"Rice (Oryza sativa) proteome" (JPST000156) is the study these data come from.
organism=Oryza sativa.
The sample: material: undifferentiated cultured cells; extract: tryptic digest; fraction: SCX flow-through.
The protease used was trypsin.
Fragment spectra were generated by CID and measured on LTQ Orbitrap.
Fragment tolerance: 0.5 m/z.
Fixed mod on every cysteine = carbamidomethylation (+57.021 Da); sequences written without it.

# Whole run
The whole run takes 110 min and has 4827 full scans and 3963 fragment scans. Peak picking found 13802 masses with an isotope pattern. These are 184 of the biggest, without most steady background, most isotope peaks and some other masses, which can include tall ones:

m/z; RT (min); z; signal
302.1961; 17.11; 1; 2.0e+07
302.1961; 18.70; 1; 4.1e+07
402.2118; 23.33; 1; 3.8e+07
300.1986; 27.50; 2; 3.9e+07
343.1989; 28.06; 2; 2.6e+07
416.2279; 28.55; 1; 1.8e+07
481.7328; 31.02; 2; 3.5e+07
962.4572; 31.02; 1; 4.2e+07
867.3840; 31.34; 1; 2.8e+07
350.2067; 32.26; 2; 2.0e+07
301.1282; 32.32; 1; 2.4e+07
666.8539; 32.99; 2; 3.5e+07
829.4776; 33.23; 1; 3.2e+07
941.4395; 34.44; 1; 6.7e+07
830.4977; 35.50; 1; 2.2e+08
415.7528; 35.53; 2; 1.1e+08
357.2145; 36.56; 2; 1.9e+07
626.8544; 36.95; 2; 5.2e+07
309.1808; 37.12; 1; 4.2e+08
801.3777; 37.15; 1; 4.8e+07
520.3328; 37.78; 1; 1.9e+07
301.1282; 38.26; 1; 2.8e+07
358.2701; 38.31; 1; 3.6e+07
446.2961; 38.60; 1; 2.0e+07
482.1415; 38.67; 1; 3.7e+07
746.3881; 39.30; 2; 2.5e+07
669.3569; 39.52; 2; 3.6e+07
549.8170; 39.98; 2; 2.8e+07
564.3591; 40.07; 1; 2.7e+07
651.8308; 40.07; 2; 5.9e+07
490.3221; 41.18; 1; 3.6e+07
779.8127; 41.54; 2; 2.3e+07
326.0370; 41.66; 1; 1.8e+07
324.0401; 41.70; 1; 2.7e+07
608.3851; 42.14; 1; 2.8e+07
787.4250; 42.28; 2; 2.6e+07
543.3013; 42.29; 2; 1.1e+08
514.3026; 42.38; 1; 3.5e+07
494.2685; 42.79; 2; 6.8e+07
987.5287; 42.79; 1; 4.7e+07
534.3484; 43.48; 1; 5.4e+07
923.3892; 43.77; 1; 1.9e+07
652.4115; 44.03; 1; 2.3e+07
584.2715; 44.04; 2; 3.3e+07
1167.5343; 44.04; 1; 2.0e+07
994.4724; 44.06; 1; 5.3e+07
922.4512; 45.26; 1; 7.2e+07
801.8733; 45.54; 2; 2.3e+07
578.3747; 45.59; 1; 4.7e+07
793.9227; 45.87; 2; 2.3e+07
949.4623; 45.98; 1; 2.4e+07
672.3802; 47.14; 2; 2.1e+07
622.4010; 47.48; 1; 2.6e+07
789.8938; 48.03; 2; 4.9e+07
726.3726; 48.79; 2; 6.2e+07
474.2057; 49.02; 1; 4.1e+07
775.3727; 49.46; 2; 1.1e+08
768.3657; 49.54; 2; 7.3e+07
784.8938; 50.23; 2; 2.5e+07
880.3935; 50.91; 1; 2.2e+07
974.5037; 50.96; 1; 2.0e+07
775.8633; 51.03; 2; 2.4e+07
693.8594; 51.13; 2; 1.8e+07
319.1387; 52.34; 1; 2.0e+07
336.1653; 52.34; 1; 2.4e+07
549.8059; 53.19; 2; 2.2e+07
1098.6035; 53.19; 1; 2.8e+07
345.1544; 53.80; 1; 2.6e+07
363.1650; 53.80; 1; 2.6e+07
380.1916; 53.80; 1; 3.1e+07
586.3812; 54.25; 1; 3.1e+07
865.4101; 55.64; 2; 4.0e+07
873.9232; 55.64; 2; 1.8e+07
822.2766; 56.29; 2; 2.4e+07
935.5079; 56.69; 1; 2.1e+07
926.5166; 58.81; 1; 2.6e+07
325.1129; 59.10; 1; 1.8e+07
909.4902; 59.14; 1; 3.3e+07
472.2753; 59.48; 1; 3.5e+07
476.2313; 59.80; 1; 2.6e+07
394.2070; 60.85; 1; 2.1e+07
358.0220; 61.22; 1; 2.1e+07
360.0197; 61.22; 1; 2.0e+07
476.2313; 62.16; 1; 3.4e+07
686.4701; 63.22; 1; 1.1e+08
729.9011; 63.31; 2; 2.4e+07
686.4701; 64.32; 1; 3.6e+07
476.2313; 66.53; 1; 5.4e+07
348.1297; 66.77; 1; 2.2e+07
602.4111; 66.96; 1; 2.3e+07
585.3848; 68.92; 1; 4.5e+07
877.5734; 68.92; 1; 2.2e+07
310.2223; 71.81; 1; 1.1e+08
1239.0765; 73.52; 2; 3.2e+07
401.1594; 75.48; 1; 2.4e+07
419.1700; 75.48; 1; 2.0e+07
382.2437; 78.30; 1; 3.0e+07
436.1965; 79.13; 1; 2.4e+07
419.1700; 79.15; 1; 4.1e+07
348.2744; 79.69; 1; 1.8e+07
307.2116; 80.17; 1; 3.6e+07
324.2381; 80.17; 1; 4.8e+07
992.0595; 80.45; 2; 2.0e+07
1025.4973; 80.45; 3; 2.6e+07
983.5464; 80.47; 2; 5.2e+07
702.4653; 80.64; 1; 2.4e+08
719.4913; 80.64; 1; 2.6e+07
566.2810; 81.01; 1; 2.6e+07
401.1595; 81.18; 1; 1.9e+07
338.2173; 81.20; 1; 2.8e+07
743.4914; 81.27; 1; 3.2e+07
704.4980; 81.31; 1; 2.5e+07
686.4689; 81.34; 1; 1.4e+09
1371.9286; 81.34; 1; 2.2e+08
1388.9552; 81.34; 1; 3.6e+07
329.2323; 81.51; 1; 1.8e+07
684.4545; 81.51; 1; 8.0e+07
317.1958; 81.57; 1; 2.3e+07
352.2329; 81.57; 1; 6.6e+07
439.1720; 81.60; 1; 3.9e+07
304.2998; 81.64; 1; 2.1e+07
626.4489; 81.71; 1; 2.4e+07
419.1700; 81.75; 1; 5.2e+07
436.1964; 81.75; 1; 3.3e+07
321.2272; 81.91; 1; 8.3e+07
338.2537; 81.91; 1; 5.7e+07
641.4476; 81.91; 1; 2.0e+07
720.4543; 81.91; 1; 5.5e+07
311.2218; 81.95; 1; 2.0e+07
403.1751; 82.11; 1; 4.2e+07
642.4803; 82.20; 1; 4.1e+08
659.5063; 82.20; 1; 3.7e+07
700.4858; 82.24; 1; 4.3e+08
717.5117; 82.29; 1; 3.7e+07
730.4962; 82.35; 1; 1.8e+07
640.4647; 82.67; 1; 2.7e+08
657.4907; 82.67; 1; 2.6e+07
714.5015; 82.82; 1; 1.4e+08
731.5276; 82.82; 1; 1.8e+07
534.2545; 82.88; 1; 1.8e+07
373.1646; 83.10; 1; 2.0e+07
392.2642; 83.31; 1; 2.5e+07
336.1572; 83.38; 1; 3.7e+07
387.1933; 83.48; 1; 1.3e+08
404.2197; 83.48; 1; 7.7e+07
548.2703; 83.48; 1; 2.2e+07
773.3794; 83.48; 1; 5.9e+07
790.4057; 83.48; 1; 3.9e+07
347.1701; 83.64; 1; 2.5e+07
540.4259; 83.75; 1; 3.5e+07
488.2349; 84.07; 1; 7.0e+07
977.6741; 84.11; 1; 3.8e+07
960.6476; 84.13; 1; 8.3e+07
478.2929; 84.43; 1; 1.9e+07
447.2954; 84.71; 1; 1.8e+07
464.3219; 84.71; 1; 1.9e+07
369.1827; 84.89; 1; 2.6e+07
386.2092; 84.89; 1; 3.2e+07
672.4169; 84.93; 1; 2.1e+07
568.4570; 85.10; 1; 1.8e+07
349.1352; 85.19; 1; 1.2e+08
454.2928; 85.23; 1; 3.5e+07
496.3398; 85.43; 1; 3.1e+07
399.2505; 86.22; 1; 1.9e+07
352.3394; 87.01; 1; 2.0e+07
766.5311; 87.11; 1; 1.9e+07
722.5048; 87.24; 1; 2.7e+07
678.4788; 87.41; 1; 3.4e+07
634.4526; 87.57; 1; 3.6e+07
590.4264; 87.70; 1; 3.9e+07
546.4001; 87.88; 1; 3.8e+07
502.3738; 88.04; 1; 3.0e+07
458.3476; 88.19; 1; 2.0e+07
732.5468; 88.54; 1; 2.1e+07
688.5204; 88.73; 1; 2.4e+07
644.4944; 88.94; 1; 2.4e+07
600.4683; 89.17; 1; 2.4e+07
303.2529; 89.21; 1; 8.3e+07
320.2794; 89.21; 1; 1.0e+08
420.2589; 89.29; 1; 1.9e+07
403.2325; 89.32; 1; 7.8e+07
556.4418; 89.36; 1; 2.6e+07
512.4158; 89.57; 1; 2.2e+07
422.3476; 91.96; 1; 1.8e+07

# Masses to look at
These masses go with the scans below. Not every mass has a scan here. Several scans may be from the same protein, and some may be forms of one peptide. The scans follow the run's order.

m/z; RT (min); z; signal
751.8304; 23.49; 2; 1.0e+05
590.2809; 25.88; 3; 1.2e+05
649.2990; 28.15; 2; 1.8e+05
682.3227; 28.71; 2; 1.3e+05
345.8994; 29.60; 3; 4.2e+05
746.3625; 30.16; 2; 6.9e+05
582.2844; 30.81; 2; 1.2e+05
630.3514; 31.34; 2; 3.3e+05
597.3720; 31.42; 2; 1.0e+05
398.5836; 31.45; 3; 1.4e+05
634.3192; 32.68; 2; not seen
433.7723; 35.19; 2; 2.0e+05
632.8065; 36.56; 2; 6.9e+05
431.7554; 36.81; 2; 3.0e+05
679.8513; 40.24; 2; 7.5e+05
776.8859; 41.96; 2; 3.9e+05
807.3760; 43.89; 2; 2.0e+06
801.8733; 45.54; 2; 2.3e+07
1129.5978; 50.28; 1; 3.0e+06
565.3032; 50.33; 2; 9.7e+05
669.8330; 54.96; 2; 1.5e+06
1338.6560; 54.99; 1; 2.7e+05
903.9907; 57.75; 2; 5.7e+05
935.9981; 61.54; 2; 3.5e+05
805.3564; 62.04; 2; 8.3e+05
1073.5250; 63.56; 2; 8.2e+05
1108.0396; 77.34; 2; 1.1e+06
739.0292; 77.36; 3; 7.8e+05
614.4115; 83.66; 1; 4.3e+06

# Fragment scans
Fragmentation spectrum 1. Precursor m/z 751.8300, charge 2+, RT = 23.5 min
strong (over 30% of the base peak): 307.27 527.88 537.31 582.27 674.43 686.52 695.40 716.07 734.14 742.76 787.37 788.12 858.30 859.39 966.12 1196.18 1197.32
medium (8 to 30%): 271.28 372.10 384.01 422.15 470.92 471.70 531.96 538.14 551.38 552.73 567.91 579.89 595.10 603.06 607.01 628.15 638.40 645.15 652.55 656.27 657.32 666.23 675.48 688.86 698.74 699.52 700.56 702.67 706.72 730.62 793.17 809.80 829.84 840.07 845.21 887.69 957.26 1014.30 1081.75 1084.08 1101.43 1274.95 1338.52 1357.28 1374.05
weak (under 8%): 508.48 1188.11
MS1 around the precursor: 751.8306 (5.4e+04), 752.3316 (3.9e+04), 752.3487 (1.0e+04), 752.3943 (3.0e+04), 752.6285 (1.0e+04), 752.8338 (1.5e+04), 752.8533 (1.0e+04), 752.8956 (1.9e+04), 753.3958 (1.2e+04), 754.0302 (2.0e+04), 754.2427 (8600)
Labelled peaks:
ion	m/z
y2	307.27
y3	422.15
y4	537.31
y5	674.43
y6	787.37
y7	858.30
y8	957.26
y9	1014.30
y10	1101.43
y10++	551.38
y12++	638.40
y13++	695.40
b7	645.15
b8	716.07
y5-H2O	656.27
b4-H2O	384.01
b7-NH3	628.15
b13-H2O	1338.52
precursor-H2O++	742.76
y4 M+1	538.14
y5 M+1	675.48
y7 M+1	859.39
Proposed peptide: [+42.0106]-ANSSSGVAIHDDCK
Posterior probability: 99%
Source protein: Actin-depolymerizing factor 4 (ADF4, Q84TB3)

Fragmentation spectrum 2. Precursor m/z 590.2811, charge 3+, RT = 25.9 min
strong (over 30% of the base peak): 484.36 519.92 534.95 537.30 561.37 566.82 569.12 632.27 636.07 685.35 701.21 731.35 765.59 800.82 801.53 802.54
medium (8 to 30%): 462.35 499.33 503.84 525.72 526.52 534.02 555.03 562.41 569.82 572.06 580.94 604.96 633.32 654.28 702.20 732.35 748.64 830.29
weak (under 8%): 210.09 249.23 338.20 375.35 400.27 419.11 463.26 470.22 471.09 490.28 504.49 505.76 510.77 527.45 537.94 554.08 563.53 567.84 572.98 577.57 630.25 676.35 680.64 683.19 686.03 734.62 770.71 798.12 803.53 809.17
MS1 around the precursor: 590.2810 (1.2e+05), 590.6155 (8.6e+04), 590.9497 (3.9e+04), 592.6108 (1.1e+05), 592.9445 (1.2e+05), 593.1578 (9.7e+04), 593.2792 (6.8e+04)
Labelled peaks:
ion	m/z
y3	375.35
y4	462.35
y5	561.37
y6	632.27
y7	731.35
y8	802.54
y9++	470.22
y10++	534.95
y12++	636.07
y13++	685.35
y14++	765.59
y15++	800.82
y16+++	566.82
b4	400.27
b5	499.33
b7	701.21
b8	830.29
b9++	484.36
b10++	519.92
b11++	569.12
b12++	604.96
b13++	654.28
y4 M+1	463.26
y5 M+1	562.41
y6 M+1	633.32
b7 M+1	702.20
y7 M+1	732.35
y8 M+1	803.53
Proposed peptide: APACVSDEHAVAVSAER
Posterior probability: 99%
Source protein: Os12g0555500 protein (Os12g0555500, B9GDP9)

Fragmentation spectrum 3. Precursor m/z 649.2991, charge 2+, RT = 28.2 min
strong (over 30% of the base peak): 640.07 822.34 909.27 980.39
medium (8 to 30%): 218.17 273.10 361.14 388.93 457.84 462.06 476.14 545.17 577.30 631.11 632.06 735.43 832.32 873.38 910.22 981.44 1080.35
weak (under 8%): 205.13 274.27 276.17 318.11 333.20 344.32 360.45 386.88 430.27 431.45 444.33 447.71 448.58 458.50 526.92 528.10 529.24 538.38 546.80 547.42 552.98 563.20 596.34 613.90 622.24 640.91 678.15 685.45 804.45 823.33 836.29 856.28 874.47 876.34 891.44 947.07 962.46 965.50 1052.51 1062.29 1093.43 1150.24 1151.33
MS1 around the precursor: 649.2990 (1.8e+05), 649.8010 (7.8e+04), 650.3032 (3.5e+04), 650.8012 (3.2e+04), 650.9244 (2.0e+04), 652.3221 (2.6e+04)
Labelled peaks:
ion	m/z
y2	218.17
y3	333.20
y4	462.06
y5	577.30
y7	735.43
y8	822.34
y9	909.27
y10	980.39
y11	1093.43
b2	205.13
b3	318.11
b4	388.93
b5	476.14
b6	563.20
b9	836.29
b10	965.50
b11	1080.35
b12	1151.33
y6-NH3	631.11
y10-H2O	962.46
b6-H2O	545.17
b11-H2O	1062.29
a4	361.14
a7	622.24
precursor-H2O++	640.07
y8 M+1	823.33
y9 M+1	910.22
y10 M+1	981.44
Proposed peptide: FGLASSSADEDAK
Posterior probability: 99%
Source protein: THO1-MOS11 C-terminal domain-containing protein (OsJ_10389, A3AGQ8)

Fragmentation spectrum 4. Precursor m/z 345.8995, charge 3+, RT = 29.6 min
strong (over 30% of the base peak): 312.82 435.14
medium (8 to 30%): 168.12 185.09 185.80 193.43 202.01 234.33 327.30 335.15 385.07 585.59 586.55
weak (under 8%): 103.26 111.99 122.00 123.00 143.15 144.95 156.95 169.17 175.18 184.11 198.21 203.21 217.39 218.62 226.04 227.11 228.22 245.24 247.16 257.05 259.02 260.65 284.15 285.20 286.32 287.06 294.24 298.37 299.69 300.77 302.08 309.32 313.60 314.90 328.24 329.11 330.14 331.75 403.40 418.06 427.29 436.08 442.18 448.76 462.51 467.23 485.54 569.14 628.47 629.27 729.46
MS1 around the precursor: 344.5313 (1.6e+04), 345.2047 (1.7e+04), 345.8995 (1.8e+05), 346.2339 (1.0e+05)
Labelled peaks: -
Proposed peptide: unknown

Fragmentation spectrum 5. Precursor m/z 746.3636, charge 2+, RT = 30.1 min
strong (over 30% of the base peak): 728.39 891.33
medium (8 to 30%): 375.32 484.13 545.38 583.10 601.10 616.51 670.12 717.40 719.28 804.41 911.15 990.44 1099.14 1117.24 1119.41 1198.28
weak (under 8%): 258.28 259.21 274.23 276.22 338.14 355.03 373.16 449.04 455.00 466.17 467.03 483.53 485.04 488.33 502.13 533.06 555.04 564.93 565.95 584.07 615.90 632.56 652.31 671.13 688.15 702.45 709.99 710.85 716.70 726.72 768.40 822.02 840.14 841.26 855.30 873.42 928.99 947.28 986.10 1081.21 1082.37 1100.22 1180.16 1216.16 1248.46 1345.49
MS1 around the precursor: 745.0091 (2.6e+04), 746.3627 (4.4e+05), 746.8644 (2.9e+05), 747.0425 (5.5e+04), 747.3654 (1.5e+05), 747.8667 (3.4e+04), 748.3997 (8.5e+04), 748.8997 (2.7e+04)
Labelled peaks:
ion	m/z
y2	276.22
y3	375.32
y4	488.33
y5	545.38
y7	717.40
y8	804.41
y9	891.33
y10	990.44
y11	1119.41
y12	1248.46
b3	373.16
b4	502.13
b5	601.10
b6	688.15
b9	947.28
b11	1117.24
y9-H2O	873.42
b3-H2O	355.03
b4-H2O	484.13
b5-H2O	583.10
b6-H2O	670.12
b12-H2O	1198.28
Proposed peptide: ENEEVSSTAGLVEK
Posterior probability: 99%
Source protein: Os03g0292800 protein (LOC_Os03g18180, Q10MW8)

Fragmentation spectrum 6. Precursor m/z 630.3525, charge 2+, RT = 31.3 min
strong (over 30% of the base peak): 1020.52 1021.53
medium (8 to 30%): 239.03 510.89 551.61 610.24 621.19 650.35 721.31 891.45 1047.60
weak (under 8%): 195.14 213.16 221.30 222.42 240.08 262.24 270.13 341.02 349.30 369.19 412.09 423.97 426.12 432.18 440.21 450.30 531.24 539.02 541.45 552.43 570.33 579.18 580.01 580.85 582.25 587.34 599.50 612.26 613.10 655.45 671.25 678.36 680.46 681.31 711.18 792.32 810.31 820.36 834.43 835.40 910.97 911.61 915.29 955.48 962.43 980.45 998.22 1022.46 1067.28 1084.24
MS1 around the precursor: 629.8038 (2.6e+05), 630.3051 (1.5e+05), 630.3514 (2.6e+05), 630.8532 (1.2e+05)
Labelled peaks:
ion	m/z
y2	262.24
y3	349.30
y4	450.30
y5	579.18
y6	650.35
y7	721.31
y8	820.36
y9	891.45
y11	1047.60
b4	369.19
b5	440.21
b7	610.24
b8	681.31
b9	810.31
b10	911.61
b2-H2O	195.14
b9-H2O	792.32
b11-H2O	980.45
precursor-H2O++	621.19
Proposed peptide: LVGVAVAAETSSR
Posterior probability: 99%
Source protein: Inosine-5'-monophosphate dehydrogenase (LOC_Os03g56800, Q9AY75)

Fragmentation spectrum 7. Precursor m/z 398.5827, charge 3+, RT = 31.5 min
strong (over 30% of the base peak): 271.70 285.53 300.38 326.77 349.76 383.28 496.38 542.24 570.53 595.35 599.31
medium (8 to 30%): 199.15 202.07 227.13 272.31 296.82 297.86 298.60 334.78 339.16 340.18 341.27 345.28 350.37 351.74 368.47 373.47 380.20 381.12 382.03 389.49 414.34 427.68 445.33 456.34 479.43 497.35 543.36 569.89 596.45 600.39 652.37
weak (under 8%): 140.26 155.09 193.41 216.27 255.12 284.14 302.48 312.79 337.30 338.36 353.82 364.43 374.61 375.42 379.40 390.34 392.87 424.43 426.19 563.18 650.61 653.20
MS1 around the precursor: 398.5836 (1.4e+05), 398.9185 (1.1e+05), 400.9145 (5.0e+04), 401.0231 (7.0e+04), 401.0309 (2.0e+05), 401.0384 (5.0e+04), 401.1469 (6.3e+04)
Labelled peaks:
ion	m/z
y5	445.33
y6	542.24
y6++	271.70
y7	599.31
y7++	300.38
y8++	349.76
b3	383.28
b4	496.38
b5	595.35
b6	652.37
b6++	326.77
b7++	375.42
b4-NH3	479.43
b4 M+1	497.35
y6 M+1	543.36
b5 M+1	596.45
y7 M+1	600.39
b6 M+1	653.20
Proposed peptide: RLILVGPPGSGK
Posterior probability: 90%
Source protein: Adenylate kinase 4 (ADK-B, Q08480)

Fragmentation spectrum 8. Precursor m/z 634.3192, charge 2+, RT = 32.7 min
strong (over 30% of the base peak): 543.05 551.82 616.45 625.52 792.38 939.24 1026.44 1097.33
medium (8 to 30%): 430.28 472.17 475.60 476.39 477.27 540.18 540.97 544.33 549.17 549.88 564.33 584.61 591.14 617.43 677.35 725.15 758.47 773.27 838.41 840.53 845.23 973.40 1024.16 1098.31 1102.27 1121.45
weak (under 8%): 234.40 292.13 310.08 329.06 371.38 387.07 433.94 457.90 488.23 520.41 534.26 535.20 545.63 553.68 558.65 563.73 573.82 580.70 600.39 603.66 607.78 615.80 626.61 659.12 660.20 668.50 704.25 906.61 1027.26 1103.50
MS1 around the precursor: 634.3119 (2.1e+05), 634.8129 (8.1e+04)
Labelled peaks:
ion	m/z
y4	477.27
y5	564.33
y6	677.35
y7	792.38
y8	939.24
y9	1026.44
y10	1097.33
y10++	549.17
b4	329.06
b5	476.39
b6	591.14
b7	704.25
b11	1121.45
b8-H2O	773.27
precursor-H2O++	625.52
y9 M+1	1027.26
y10 M+1	1098.31
Proposed peptide: VAASFDLSDQSK
Posterior probability: 90%
Source protein: Outer envelope pore protein 24, chloroplastic (OEP24, Q75IQ4)

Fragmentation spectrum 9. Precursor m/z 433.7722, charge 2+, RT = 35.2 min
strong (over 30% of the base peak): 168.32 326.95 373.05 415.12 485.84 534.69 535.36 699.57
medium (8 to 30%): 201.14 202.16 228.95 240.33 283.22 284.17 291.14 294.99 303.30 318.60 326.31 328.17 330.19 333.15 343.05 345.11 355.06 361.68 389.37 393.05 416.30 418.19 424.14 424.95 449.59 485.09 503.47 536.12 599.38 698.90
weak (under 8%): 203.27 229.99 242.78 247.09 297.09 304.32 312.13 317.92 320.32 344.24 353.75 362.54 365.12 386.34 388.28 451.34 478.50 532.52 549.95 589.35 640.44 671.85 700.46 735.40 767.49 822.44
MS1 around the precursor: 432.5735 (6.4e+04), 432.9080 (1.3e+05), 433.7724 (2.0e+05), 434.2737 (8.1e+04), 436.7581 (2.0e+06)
Labelled peaks: -
Proposed peptide: unknown

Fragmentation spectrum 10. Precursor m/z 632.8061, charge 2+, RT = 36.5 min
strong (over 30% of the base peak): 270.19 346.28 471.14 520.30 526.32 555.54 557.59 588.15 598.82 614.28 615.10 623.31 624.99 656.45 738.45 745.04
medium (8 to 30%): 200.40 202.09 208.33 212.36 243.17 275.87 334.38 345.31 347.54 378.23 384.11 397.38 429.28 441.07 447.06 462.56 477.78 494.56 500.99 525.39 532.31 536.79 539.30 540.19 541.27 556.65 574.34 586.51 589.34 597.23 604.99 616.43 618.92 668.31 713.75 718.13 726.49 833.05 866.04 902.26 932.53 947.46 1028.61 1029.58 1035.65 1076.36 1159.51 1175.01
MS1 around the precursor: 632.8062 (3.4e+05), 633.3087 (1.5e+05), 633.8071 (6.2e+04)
Labelled peaks:
ion	m/z
y7	745.04
b3	270.19
b5	520.30
b9	932.53
b10-H2O	1028.61
b10-NH3	1029.58
precursor-H2O++	623.31
Proposed peptide: VLGSYPTDVNEA
Posterior probability: 55%
Other contenders: none of these (prob. 45%)
Source protein: Arogenate dehydratase (LOC_Os03g17730, Q10N17), if the peptide is right

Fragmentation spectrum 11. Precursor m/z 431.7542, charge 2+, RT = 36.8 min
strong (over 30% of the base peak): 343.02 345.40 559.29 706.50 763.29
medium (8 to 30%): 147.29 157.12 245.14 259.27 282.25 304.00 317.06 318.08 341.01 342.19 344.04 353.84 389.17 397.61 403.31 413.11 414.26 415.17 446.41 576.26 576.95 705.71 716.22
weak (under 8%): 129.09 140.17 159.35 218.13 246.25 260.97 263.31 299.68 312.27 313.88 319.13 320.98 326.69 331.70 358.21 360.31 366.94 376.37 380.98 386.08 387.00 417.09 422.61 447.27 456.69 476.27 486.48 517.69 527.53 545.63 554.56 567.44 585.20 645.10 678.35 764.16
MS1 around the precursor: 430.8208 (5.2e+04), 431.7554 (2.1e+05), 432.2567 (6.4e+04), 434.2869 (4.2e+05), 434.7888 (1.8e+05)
Labelled peaks:
ion	m/z
y1	147.29
y2	218.13
y3	317.06
y4	446.41
y5	559.29
y6	706.50
y6++	353.84
y7	763.29
b2	157.12
b3	304.00
b4	417.09
b7	716.22
y4 M+1	447.27
y7 M+1	764.16
Proposed peptide: VGFLEVAK
Posterior probability: 95%
Source protein: Os03g0761000 protein (LOC_Os03g55310, Q94H99)

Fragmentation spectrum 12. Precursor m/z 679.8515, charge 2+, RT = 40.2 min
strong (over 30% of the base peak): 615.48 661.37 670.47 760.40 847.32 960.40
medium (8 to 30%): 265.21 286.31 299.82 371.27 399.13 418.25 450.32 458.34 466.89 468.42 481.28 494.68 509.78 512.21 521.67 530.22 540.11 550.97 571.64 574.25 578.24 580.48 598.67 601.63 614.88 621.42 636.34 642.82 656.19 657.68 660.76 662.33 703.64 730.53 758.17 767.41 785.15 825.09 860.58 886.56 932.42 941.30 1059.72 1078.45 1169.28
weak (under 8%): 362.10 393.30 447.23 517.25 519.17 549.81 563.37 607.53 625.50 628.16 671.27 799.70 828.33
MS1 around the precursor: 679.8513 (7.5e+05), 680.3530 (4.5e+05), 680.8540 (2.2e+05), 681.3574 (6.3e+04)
Labelled peaks:
ion	m/z
y3	418.25
y4	517.25
y5	574.25
y7	760.40
y8	847.32
y9	960.40
y10++	530.22
b4	399.13
b5	512.21
b7	656.19
b10	941.30
b11	1078.45
b12++	621.42
precursor-H2O++	670.47
Proposed peptide: IGEVISGEGVHYV
Posterior probability: 99%
Source protein: phosphoribosylformylglycinamidine cyclo-ligase (OsJ_13230, B9F7E5)

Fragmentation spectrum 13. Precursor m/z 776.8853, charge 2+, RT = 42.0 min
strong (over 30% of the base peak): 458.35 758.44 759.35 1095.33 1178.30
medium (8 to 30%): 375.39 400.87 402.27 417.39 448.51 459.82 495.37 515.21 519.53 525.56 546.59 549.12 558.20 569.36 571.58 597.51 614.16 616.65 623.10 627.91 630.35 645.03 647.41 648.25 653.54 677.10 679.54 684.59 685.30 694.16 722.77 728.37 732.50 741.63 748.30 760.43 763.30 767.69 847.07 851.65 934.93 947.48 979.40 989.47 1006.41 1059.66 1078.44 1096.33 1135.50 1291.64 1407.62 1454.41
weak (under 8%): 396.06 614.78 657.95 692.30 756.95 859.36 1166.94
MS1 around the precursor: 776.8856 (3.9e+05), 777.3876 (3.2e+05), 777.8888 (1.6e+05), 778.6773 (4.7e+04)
Labelled peaks:
ion	m/z
y4	458.35
y6	685.30
y8	859.36
y9	1006.41
y11	1178.30
b6	694.16
b10	1095.33
b12	1291.64
y9-NH3	989.47
b6-NH3	677.10
b7-H2O	763.30
b10-NH3	1078.44
precursor-H2O++	767.69
b10 M+1	1096.33
Proposed peptide: VFQGDFSSNLPVDK
Posterior probability: 99%
Source protein: 6-phosphogluconate dehydrogenase, decarboxylating 1 (G6PGH1, Q9LI00)

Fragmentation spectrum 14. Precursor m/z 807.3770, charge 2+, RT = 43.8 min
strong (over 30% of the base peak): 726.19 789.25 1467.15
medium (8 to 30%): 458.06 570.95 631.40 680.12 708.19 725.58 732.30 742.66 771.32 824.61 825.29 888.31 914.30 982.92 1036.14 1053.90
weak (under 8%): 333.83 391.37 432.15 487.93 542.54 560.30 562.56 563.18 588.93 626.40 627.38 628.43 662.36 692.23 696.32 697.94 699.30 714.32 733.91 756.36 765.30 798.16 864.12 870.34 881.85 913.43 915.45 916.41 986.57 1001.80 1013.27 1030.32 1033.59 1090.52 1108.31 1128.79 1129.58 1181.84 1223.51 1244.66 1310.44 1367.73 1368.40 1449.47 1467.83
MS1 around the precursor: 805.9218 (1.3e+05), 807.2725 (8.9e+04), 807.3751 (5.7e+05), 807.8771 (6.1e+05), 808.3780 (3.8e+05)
Labelled peaks:
ion	m/z
y4	432.15
y5	560.30
y6	631.40
y7	732.30
y8	789.25
y9	888.31
y12	1223.51
y15++	742.66
b6	563.18
b7	726.19
b8	825.29
b14	1368.40
y8-H2O	771.32
y9-H2O	870.34
y10-H2O	1033.59
y11-H2O	1090.52
b7-H2O	708.19
b15-H2O	1449.47
Proposed peptide: [+42.0106]-SGFGDGYVGTAQDAVK
Posterior probability: 99%
Source protein: Protein XAP5 CIRCADIAN TIMEKEEPER (XCT, Q69JZ7)

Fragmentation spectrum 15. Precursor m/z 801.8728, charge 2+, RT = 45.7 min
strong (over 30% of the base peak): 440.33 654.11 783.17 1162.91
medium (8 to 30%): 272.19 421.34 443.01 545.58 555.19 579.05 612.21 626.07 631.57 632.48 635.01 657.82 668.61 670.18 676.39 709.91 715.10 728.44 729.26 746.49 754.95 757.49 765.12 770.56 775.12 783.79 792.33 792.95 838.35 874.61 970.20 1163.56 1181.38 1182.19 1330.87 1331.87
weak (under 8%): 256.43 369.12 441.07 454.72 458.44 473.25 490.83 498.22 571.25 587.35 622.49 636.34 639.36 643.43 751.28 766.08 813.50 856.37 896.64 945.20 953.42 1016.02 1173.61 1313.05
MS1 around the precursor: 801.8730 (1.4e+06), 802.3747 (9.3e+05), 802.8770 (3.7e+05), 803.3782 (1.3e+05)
Labelled peaks:
ion	m/z
y4	440.33
y5	587.35
y8	874.61
y9++	473.25
y11	1173.61
y14++	709.91
b12	1163.56
y8-H2O	856.37
b3 or y2	272.19
precursor-H2O++	792.95
Proposed peptide: [+42.0106]-AASSADLADDGFPAPR
Posterior probability: 99%
Source protein: Inosine-5'-monophosphate dehydrogenase (LOC_Os03g56800, Q9AY75)

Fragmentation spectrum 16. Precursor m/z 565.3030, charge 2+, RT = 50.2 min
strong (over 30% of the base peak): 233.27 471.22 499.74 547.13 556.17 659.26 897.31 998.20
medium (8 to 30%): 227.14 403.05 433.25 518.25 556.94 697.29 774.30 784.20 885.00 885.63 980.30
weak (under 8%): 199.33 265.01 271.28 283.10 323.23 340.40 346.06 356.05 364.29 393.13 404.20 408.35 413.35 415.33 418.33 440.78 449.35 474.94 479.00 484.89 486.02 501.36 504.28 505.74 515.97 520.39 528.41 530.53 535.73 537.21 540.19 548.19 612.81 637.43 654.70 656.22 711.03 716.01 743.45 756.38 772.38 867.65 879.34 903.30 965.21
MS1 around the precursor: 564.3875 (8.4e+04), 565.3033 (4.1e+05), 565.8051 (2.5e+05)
Labelled peaks:
ion	m/z
y2	233.27
y3	346.06
y4	433.25
y6	659.26
y7	774.30
y8	903.30
b2	227.14
b3	356.05
b4	471.22
b6	697.29
b7	784.20
b8	897.31
b9	998.20
b8-H2O	879.34
b9-H2O	980.30
precursor-H2O++	556.17
Proposed peptide: IIEDPESLTL
Posterior probability: 99%
Source protein: Dihydrolipoamide acetyltransferase component of pyruvate dehydrogenase complex (Os09g0408600, Q0J1V9)

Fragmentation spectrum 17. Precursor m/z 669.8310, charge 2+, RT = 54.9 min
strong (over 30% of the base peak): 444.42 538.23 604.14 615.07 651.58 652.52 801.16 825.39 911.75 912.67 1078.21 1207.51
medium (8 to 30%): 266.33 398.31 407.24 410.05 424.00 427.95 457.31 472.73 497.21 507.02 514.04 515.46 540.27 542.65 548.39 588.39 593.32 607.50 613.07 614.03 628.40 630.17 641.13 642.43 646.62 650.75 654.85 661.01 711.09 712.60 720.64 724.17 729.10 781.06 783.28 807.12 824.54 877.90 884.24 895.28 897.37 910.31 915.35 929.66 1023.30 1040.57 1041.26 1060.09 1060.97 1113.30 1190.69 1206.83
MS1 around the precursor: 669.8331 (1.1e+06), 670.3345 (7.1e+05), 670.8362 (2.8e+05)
Labelled peaks:
ion	m/z
y3	424.00
y4	538.23
y5	724.17
y6	825.39
y8	1041.26
b5	514.04
b6	615.07
b7	801.16
b8	915.35
b9	1078.21
b10	1207.51
y7-NH3	895.28
y8-H2O	1023.30
b7-H2O	783.28
b8-H2O	897.37
precursor-H2O++	661.01
Proposed peptide: LIAESTWNYEI
Posterior probability: 99%
Source protein: Outer envelope pore protein 24, chloroplastic (OEP24, Q75IQ4)

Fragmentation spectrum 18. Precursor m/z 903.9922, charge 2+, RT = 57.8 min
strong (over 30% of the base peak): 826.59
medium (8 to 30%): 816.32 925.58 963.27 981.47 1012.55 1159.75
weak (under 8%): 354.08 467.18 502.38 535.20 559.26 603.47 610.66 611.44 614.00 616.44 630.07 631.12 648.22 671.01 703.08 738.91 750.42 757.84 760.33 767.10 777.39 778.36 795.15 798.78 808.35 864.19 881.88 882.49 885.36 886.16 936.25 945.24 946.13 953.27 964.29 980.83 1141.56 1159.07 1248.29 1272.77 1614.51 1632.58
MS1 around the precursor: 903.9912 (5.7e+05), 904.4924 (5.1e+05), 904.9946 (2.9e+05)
Labelled peaks:
ion	m/z
y4	502.38
y6	616.44
y8	826.59
y9	925.58
y10	1012.55
y11	1159.75
y12	1272.77
y15++	757.84
b5	535.20
b6	648.22
b7	795.15
b8	882.49
b9	981.47
b6-NH3	631.12
b7-H2O	777.39
b7-NH3	778.36
b8-H2O	864.19
b9-H2O	963.27
b9-H2O M+1	964.29
Proposed peptide: YEGGQIFSVPLGGTILR
Posterior probability: 99%
Source protein: Proteasome subunit beta (Os02g0770000, A3ABR8)

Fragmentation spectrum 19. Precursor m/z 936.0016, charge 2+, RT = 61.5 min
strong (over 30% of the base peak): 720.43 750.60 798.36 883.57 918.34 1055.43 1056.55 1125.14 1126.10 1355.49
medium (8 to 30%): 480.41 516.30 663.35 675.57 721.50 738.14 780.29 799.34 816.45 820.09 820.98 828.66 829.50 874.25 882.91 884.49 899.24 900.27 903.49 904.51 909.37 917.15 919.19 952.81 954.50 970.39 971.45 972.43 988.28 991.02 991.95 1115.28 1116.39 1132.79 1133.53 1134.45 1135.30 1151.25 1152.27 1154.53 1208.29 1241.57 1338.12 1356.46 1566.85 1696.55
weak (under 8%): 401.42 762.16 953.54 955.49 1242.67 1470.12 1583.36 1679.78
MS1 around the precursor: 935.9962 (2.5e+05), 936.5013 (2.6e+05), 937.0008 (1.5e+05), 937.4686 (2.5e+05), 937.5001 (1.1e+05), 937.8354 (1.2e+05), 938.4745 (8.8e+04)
Labelled peaks:
ion	m/z
y3	401.42
y5	663.35
y6	720.43
y7	883.57
y8	954.50
y9	1055.43
y10	1154.53
y11	1241.57
y12	1355.49
b8	816.45
b10	988.28
b8-H2O	798.36
b10-H2O	970.39
b11-H2O	1133.53
b16-NH3	1679.78
y4 or b5	516.30
y6 M+1	721.50
y7 M+1	884.49
y8 M+1	955.49
y9 M+1	1056.55
y11 M+1	1242.67
y12 M+1	1356.46
Proposed peptide: TLTSLNSVTAYGFDLIR
Posterior probability: 99%
Source protein: 5-methyltetrahydropteroyltriglutamate--homocysteine methyltransferase 1 (Os12g0623900, Q2QLY5) (or a close relative)

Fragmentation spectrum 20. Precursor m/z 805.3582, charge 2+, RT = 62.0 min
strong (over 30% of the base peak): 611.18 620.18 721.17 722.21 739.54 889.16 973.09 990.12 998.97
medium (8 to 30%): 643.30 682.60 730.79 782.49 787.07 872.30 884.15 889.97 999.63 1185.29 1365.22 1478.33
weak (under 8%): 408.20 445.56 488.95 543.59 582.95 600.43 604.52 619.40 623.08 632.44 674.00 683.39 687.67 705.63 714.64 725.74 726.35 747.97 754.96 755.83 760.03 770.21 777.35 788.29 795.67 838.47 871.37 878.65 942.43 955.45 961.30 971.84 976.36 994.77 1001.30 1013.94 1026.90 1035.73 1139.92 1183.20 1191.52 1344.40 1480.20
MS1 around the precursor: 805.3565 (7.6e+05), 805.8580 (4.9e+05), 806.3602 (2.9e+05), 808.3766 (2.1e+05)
Labelled peaks:
ion	m/z
y5	620.18
y6	721.17
y7	884.15
y8	998.97
y10	1185.29
b5	611.18
b7	889.16
b8	990.12
b11	1365.22
b12	1478.33
b8-NH3	973.09
a5	582.95
y6 M+1	722.21
b7 M+1	889.97
Proposed peptide: YNFGEDYTPDYLL
Posterior probability: 99%
Source protein: Os02g0146900 protein (OJ1008_C03.13-1, A0A0N7KEP2)

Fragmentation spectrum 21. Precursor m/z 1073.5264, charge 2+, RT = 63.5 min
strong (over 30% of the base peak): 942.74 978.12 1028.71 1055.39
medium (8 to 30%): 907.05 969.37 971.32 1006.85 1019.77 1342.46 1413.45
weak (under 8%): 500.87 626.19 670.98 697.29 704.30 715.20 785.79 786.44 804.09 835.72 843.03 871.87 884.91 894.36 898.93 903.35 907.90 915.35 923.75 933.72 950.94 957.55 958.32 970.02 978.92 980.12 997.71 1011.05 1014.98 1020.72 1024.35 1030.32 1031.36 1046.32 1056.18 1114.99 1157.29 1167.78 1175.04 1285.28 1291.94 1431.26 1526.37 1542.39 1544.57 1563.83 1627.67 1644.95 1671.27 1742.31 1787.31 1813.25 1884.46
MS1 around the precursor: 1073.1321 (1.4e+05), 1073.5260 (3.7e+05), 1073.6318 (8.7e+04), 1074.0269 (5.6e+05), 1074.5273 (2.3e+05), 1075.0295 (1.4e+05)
Labelled peaks:
ion	m/z
y9	804.09
y10	903.35
y11	1031.36
y16	1544.57
b8	971.32
b12	1342.46
b13	1413.45
b14	1542.39
y13-H2O	1157.29
y14-H2O	1285.28
y17-H2O	1627.67
b6-H2O	697.29
Proposed peptide: NLICTLQQGSQVAEEAAAATA
Posterior probability: 99%
Source protein: Glycine cleavage system P protein (OsJ_03218, A2ZX46)

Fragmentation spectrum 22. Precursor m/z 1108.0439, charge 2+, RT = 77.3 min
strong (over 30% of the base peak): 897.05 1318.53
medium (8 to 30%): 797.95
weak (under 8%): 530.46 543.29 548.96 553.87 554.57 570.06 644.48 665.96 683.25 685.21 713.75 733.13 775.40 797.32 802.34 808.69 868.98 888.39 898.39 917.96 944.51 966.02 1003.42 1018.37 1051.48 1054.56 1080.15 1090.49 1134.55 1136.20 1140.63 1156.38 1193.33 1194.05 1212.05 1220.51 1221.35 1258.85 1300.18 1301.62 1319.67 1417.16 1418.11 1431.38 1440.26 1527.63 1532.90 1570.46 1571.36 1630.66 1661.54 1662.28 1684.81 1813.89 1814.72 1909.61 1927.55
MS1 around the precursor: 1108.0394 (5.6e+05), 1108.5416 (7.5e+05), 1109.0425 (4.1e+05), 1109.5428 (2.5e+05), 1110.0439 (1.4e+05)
Labelled peaks:
ion	m/z
y5	644.48
y8	1003.42
y9	1134.55
y10	1221.35
y11	1318.53
y13	1532.90
y14	1661.54
y19++	1051.48
b7	683.25
b8	797.95
b9	897.05
y11 M+1	1319.67
Proposed peptide: [+42.0106]-AAAANLEDVPSMDLMNELLR
Posterior probability: 99%
Source protein: Adenylate kinase 4 (ADK-B, Q08480)

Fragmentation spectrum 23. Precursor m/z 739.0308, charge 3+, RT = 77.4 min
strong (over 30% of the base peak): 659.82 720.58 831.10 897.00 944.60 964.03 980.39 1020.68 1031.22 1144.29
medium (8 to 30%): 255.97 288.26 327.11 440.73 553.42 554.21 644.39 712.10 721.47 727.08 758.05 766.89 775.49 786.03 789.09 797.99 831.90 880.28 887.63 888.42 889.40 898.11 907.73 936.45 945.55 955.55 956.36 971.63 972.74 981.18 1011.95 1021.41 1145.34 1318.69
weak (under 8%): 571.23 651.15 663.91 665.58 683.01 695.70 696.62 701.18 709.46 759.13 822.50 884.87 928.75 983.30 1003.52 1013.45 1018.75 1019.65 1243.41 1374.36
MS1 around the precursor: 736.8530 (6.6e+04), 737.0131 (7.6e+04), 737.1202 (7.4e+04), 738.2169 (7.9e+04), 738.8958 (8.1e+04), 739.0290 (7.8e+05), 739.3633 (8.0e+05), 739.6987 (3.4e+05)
Same neutral mass as scan 22, at another charge and at about the same time. The peaks in common include that scan's y5, y8 and y11.
Labelled peaks:
ion	m/z
y2	288.26
y5	644.39
y6	775.49
y8	1003.52
y11	1318.69
y11++	659.82
y12++	709.46
y13++	766.89
y14++	831.10
y16++	944.60
y17++	980.39
b3	255.97
b4	327.11
b6	554.21
b14++	720.58
b17++	907.73
b19++	1020.68
y13-H2O++	758.05
y14-H2O++	822.50
y17-H2O++	971.63
b9-NH3	880.28
b18-H2O++	955.55
b19-H2O++	1011.95
Proposed peptide: [+42.0106]-AAAANLEDVPSMDLMNELLR
Posterior probability: 99%
Source protein: Adenylate kinase 4 (ADK-B, Q08480)

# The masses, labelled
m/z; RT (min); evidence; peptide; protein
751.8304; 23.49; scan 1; [+42.0106]-ANSSSGVAIHDDCK; ADF4
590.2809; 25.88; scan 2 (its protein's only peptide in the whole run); APACVSDEHAVAVSAER; Os12g0555500 protein (B9GDP9) (rests on one peptide)
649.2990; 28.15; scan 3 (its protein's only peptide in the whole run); FGLASSSADEDAK; THO1-MOS11 C-terminal domain-containing protein (A3AGQ8) (rests on one peptide)
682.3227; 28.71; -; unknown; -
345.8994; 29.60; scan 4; unknown; -
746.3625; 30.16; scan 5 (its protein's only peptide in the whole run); ENEEVSSTAGLVEK; Os03g0292800 protein (Q10MW8) (rests on one peptide)
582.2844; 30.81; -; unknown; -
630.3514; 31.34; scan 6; LVGVAVAAETSSR; Inosine-5'-monophosphate dehydrogenase (Q9AY75)
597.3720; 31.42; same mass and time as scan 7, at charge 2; RLILVGPPGSGK; ADK-B
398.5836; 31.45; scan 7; RLILVGPPGSGK; ADK-B
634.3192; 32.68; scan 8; VAASFDLSDQSK; OEP24
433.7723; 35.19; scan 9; unknown; -
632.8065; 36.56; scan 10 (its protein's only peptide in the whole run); VLGSYPTDVNEA (uncertain); Arogenate dehydratase (Q10N17), if the peptide is right (rests on one peptide)
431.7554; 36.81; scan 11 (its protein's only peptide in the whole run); VGFLEVAK; Os03g0761000 protein (Q94H99) (rests on one peptide)
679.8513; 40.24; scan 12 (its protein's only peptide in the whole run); IGEVISGEGVHYV; phosphoribosylformylglycinamidine cyclo-ligase (B9F7E5) (rests on one peptide)
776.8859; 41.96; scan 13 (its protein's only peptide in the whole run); VFQGDFSSNLPVDK; G6PGH1 (rests on one peptide)
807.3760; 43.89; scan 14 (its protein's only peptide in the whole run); [+42.0106]-SGFGDGYVGTAQDAVK; XCT (rests on one peptide)
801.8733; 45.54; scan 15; [+42.0106]-AASSADLADDGFPAPR; Inosine-5'-monophosphate dehydrogenase (Q9AY75)
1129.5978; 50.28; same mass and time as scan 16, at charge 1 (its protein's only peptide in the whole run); IIEDPESLTL; Dihydrolipoamide acetyltransferase component of pyruvate dehydrogenase complex (Q0J1V9) (rests on one peptide)
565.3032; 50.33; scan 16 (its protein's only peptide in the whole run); IIEDPESLTL; Dihydrolipoamide acetyltransferase component of pyruvate dehydrogenase complex (Q0J1V9) (rests on one peptide)
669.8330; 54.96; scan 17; LIAESTWNYEI; OEP24
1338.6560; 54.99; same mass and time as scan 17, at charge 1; LIAESTWNYEI; OEP24
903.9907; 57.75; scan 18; YEGGQIFSVPLGGTILR; Proteasome subunit beta (A3ABR8)
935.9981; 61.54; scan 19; TLTSLNSVTAYGFDLIR; Os12g0623900 (or a close relative)
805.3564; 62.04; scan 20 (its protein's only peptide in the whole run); YNFGEDYTPDYLL; Os02g0146900 protein (A0A0N7KEP2) (rests on one peptide)
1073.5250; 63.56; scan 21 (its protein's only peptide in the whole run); NLICTLQQGSQVAEEAAAATA; Glycine cleavage system P protein (A2ZX46) (rests on one peptide)
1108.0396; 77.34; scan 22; [+42.0106]-AAAANLEDVPSMDLMNELLR; ADK-B
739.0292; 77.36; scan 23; [+42.0106]-AAAANLEDVPSMDLMNELLR; ADK-B
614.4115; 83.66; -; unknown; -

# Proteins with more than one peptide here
- Scans 6 and 15: 2 peptides of Inosine-5'-monophosphate dehydrogenase (LOC_Os03g56800, Q9AY75). These scans cover residues 2-17 and 145-157 of its 501 residues.
- Scans 7, 22 and 23: 2 peptides of Adenylate kinase 4 (ADK-B, Q08480). These scans cover residues 2-21 and 32-43 of its 243 residues.
- Scans 8 and 17: 2 peptides of Outer envelope pore protein 24, chloroplastic (OEP24, Q75IQ4). These scans cover residues 199-210 and 214-224 of its 224 residues.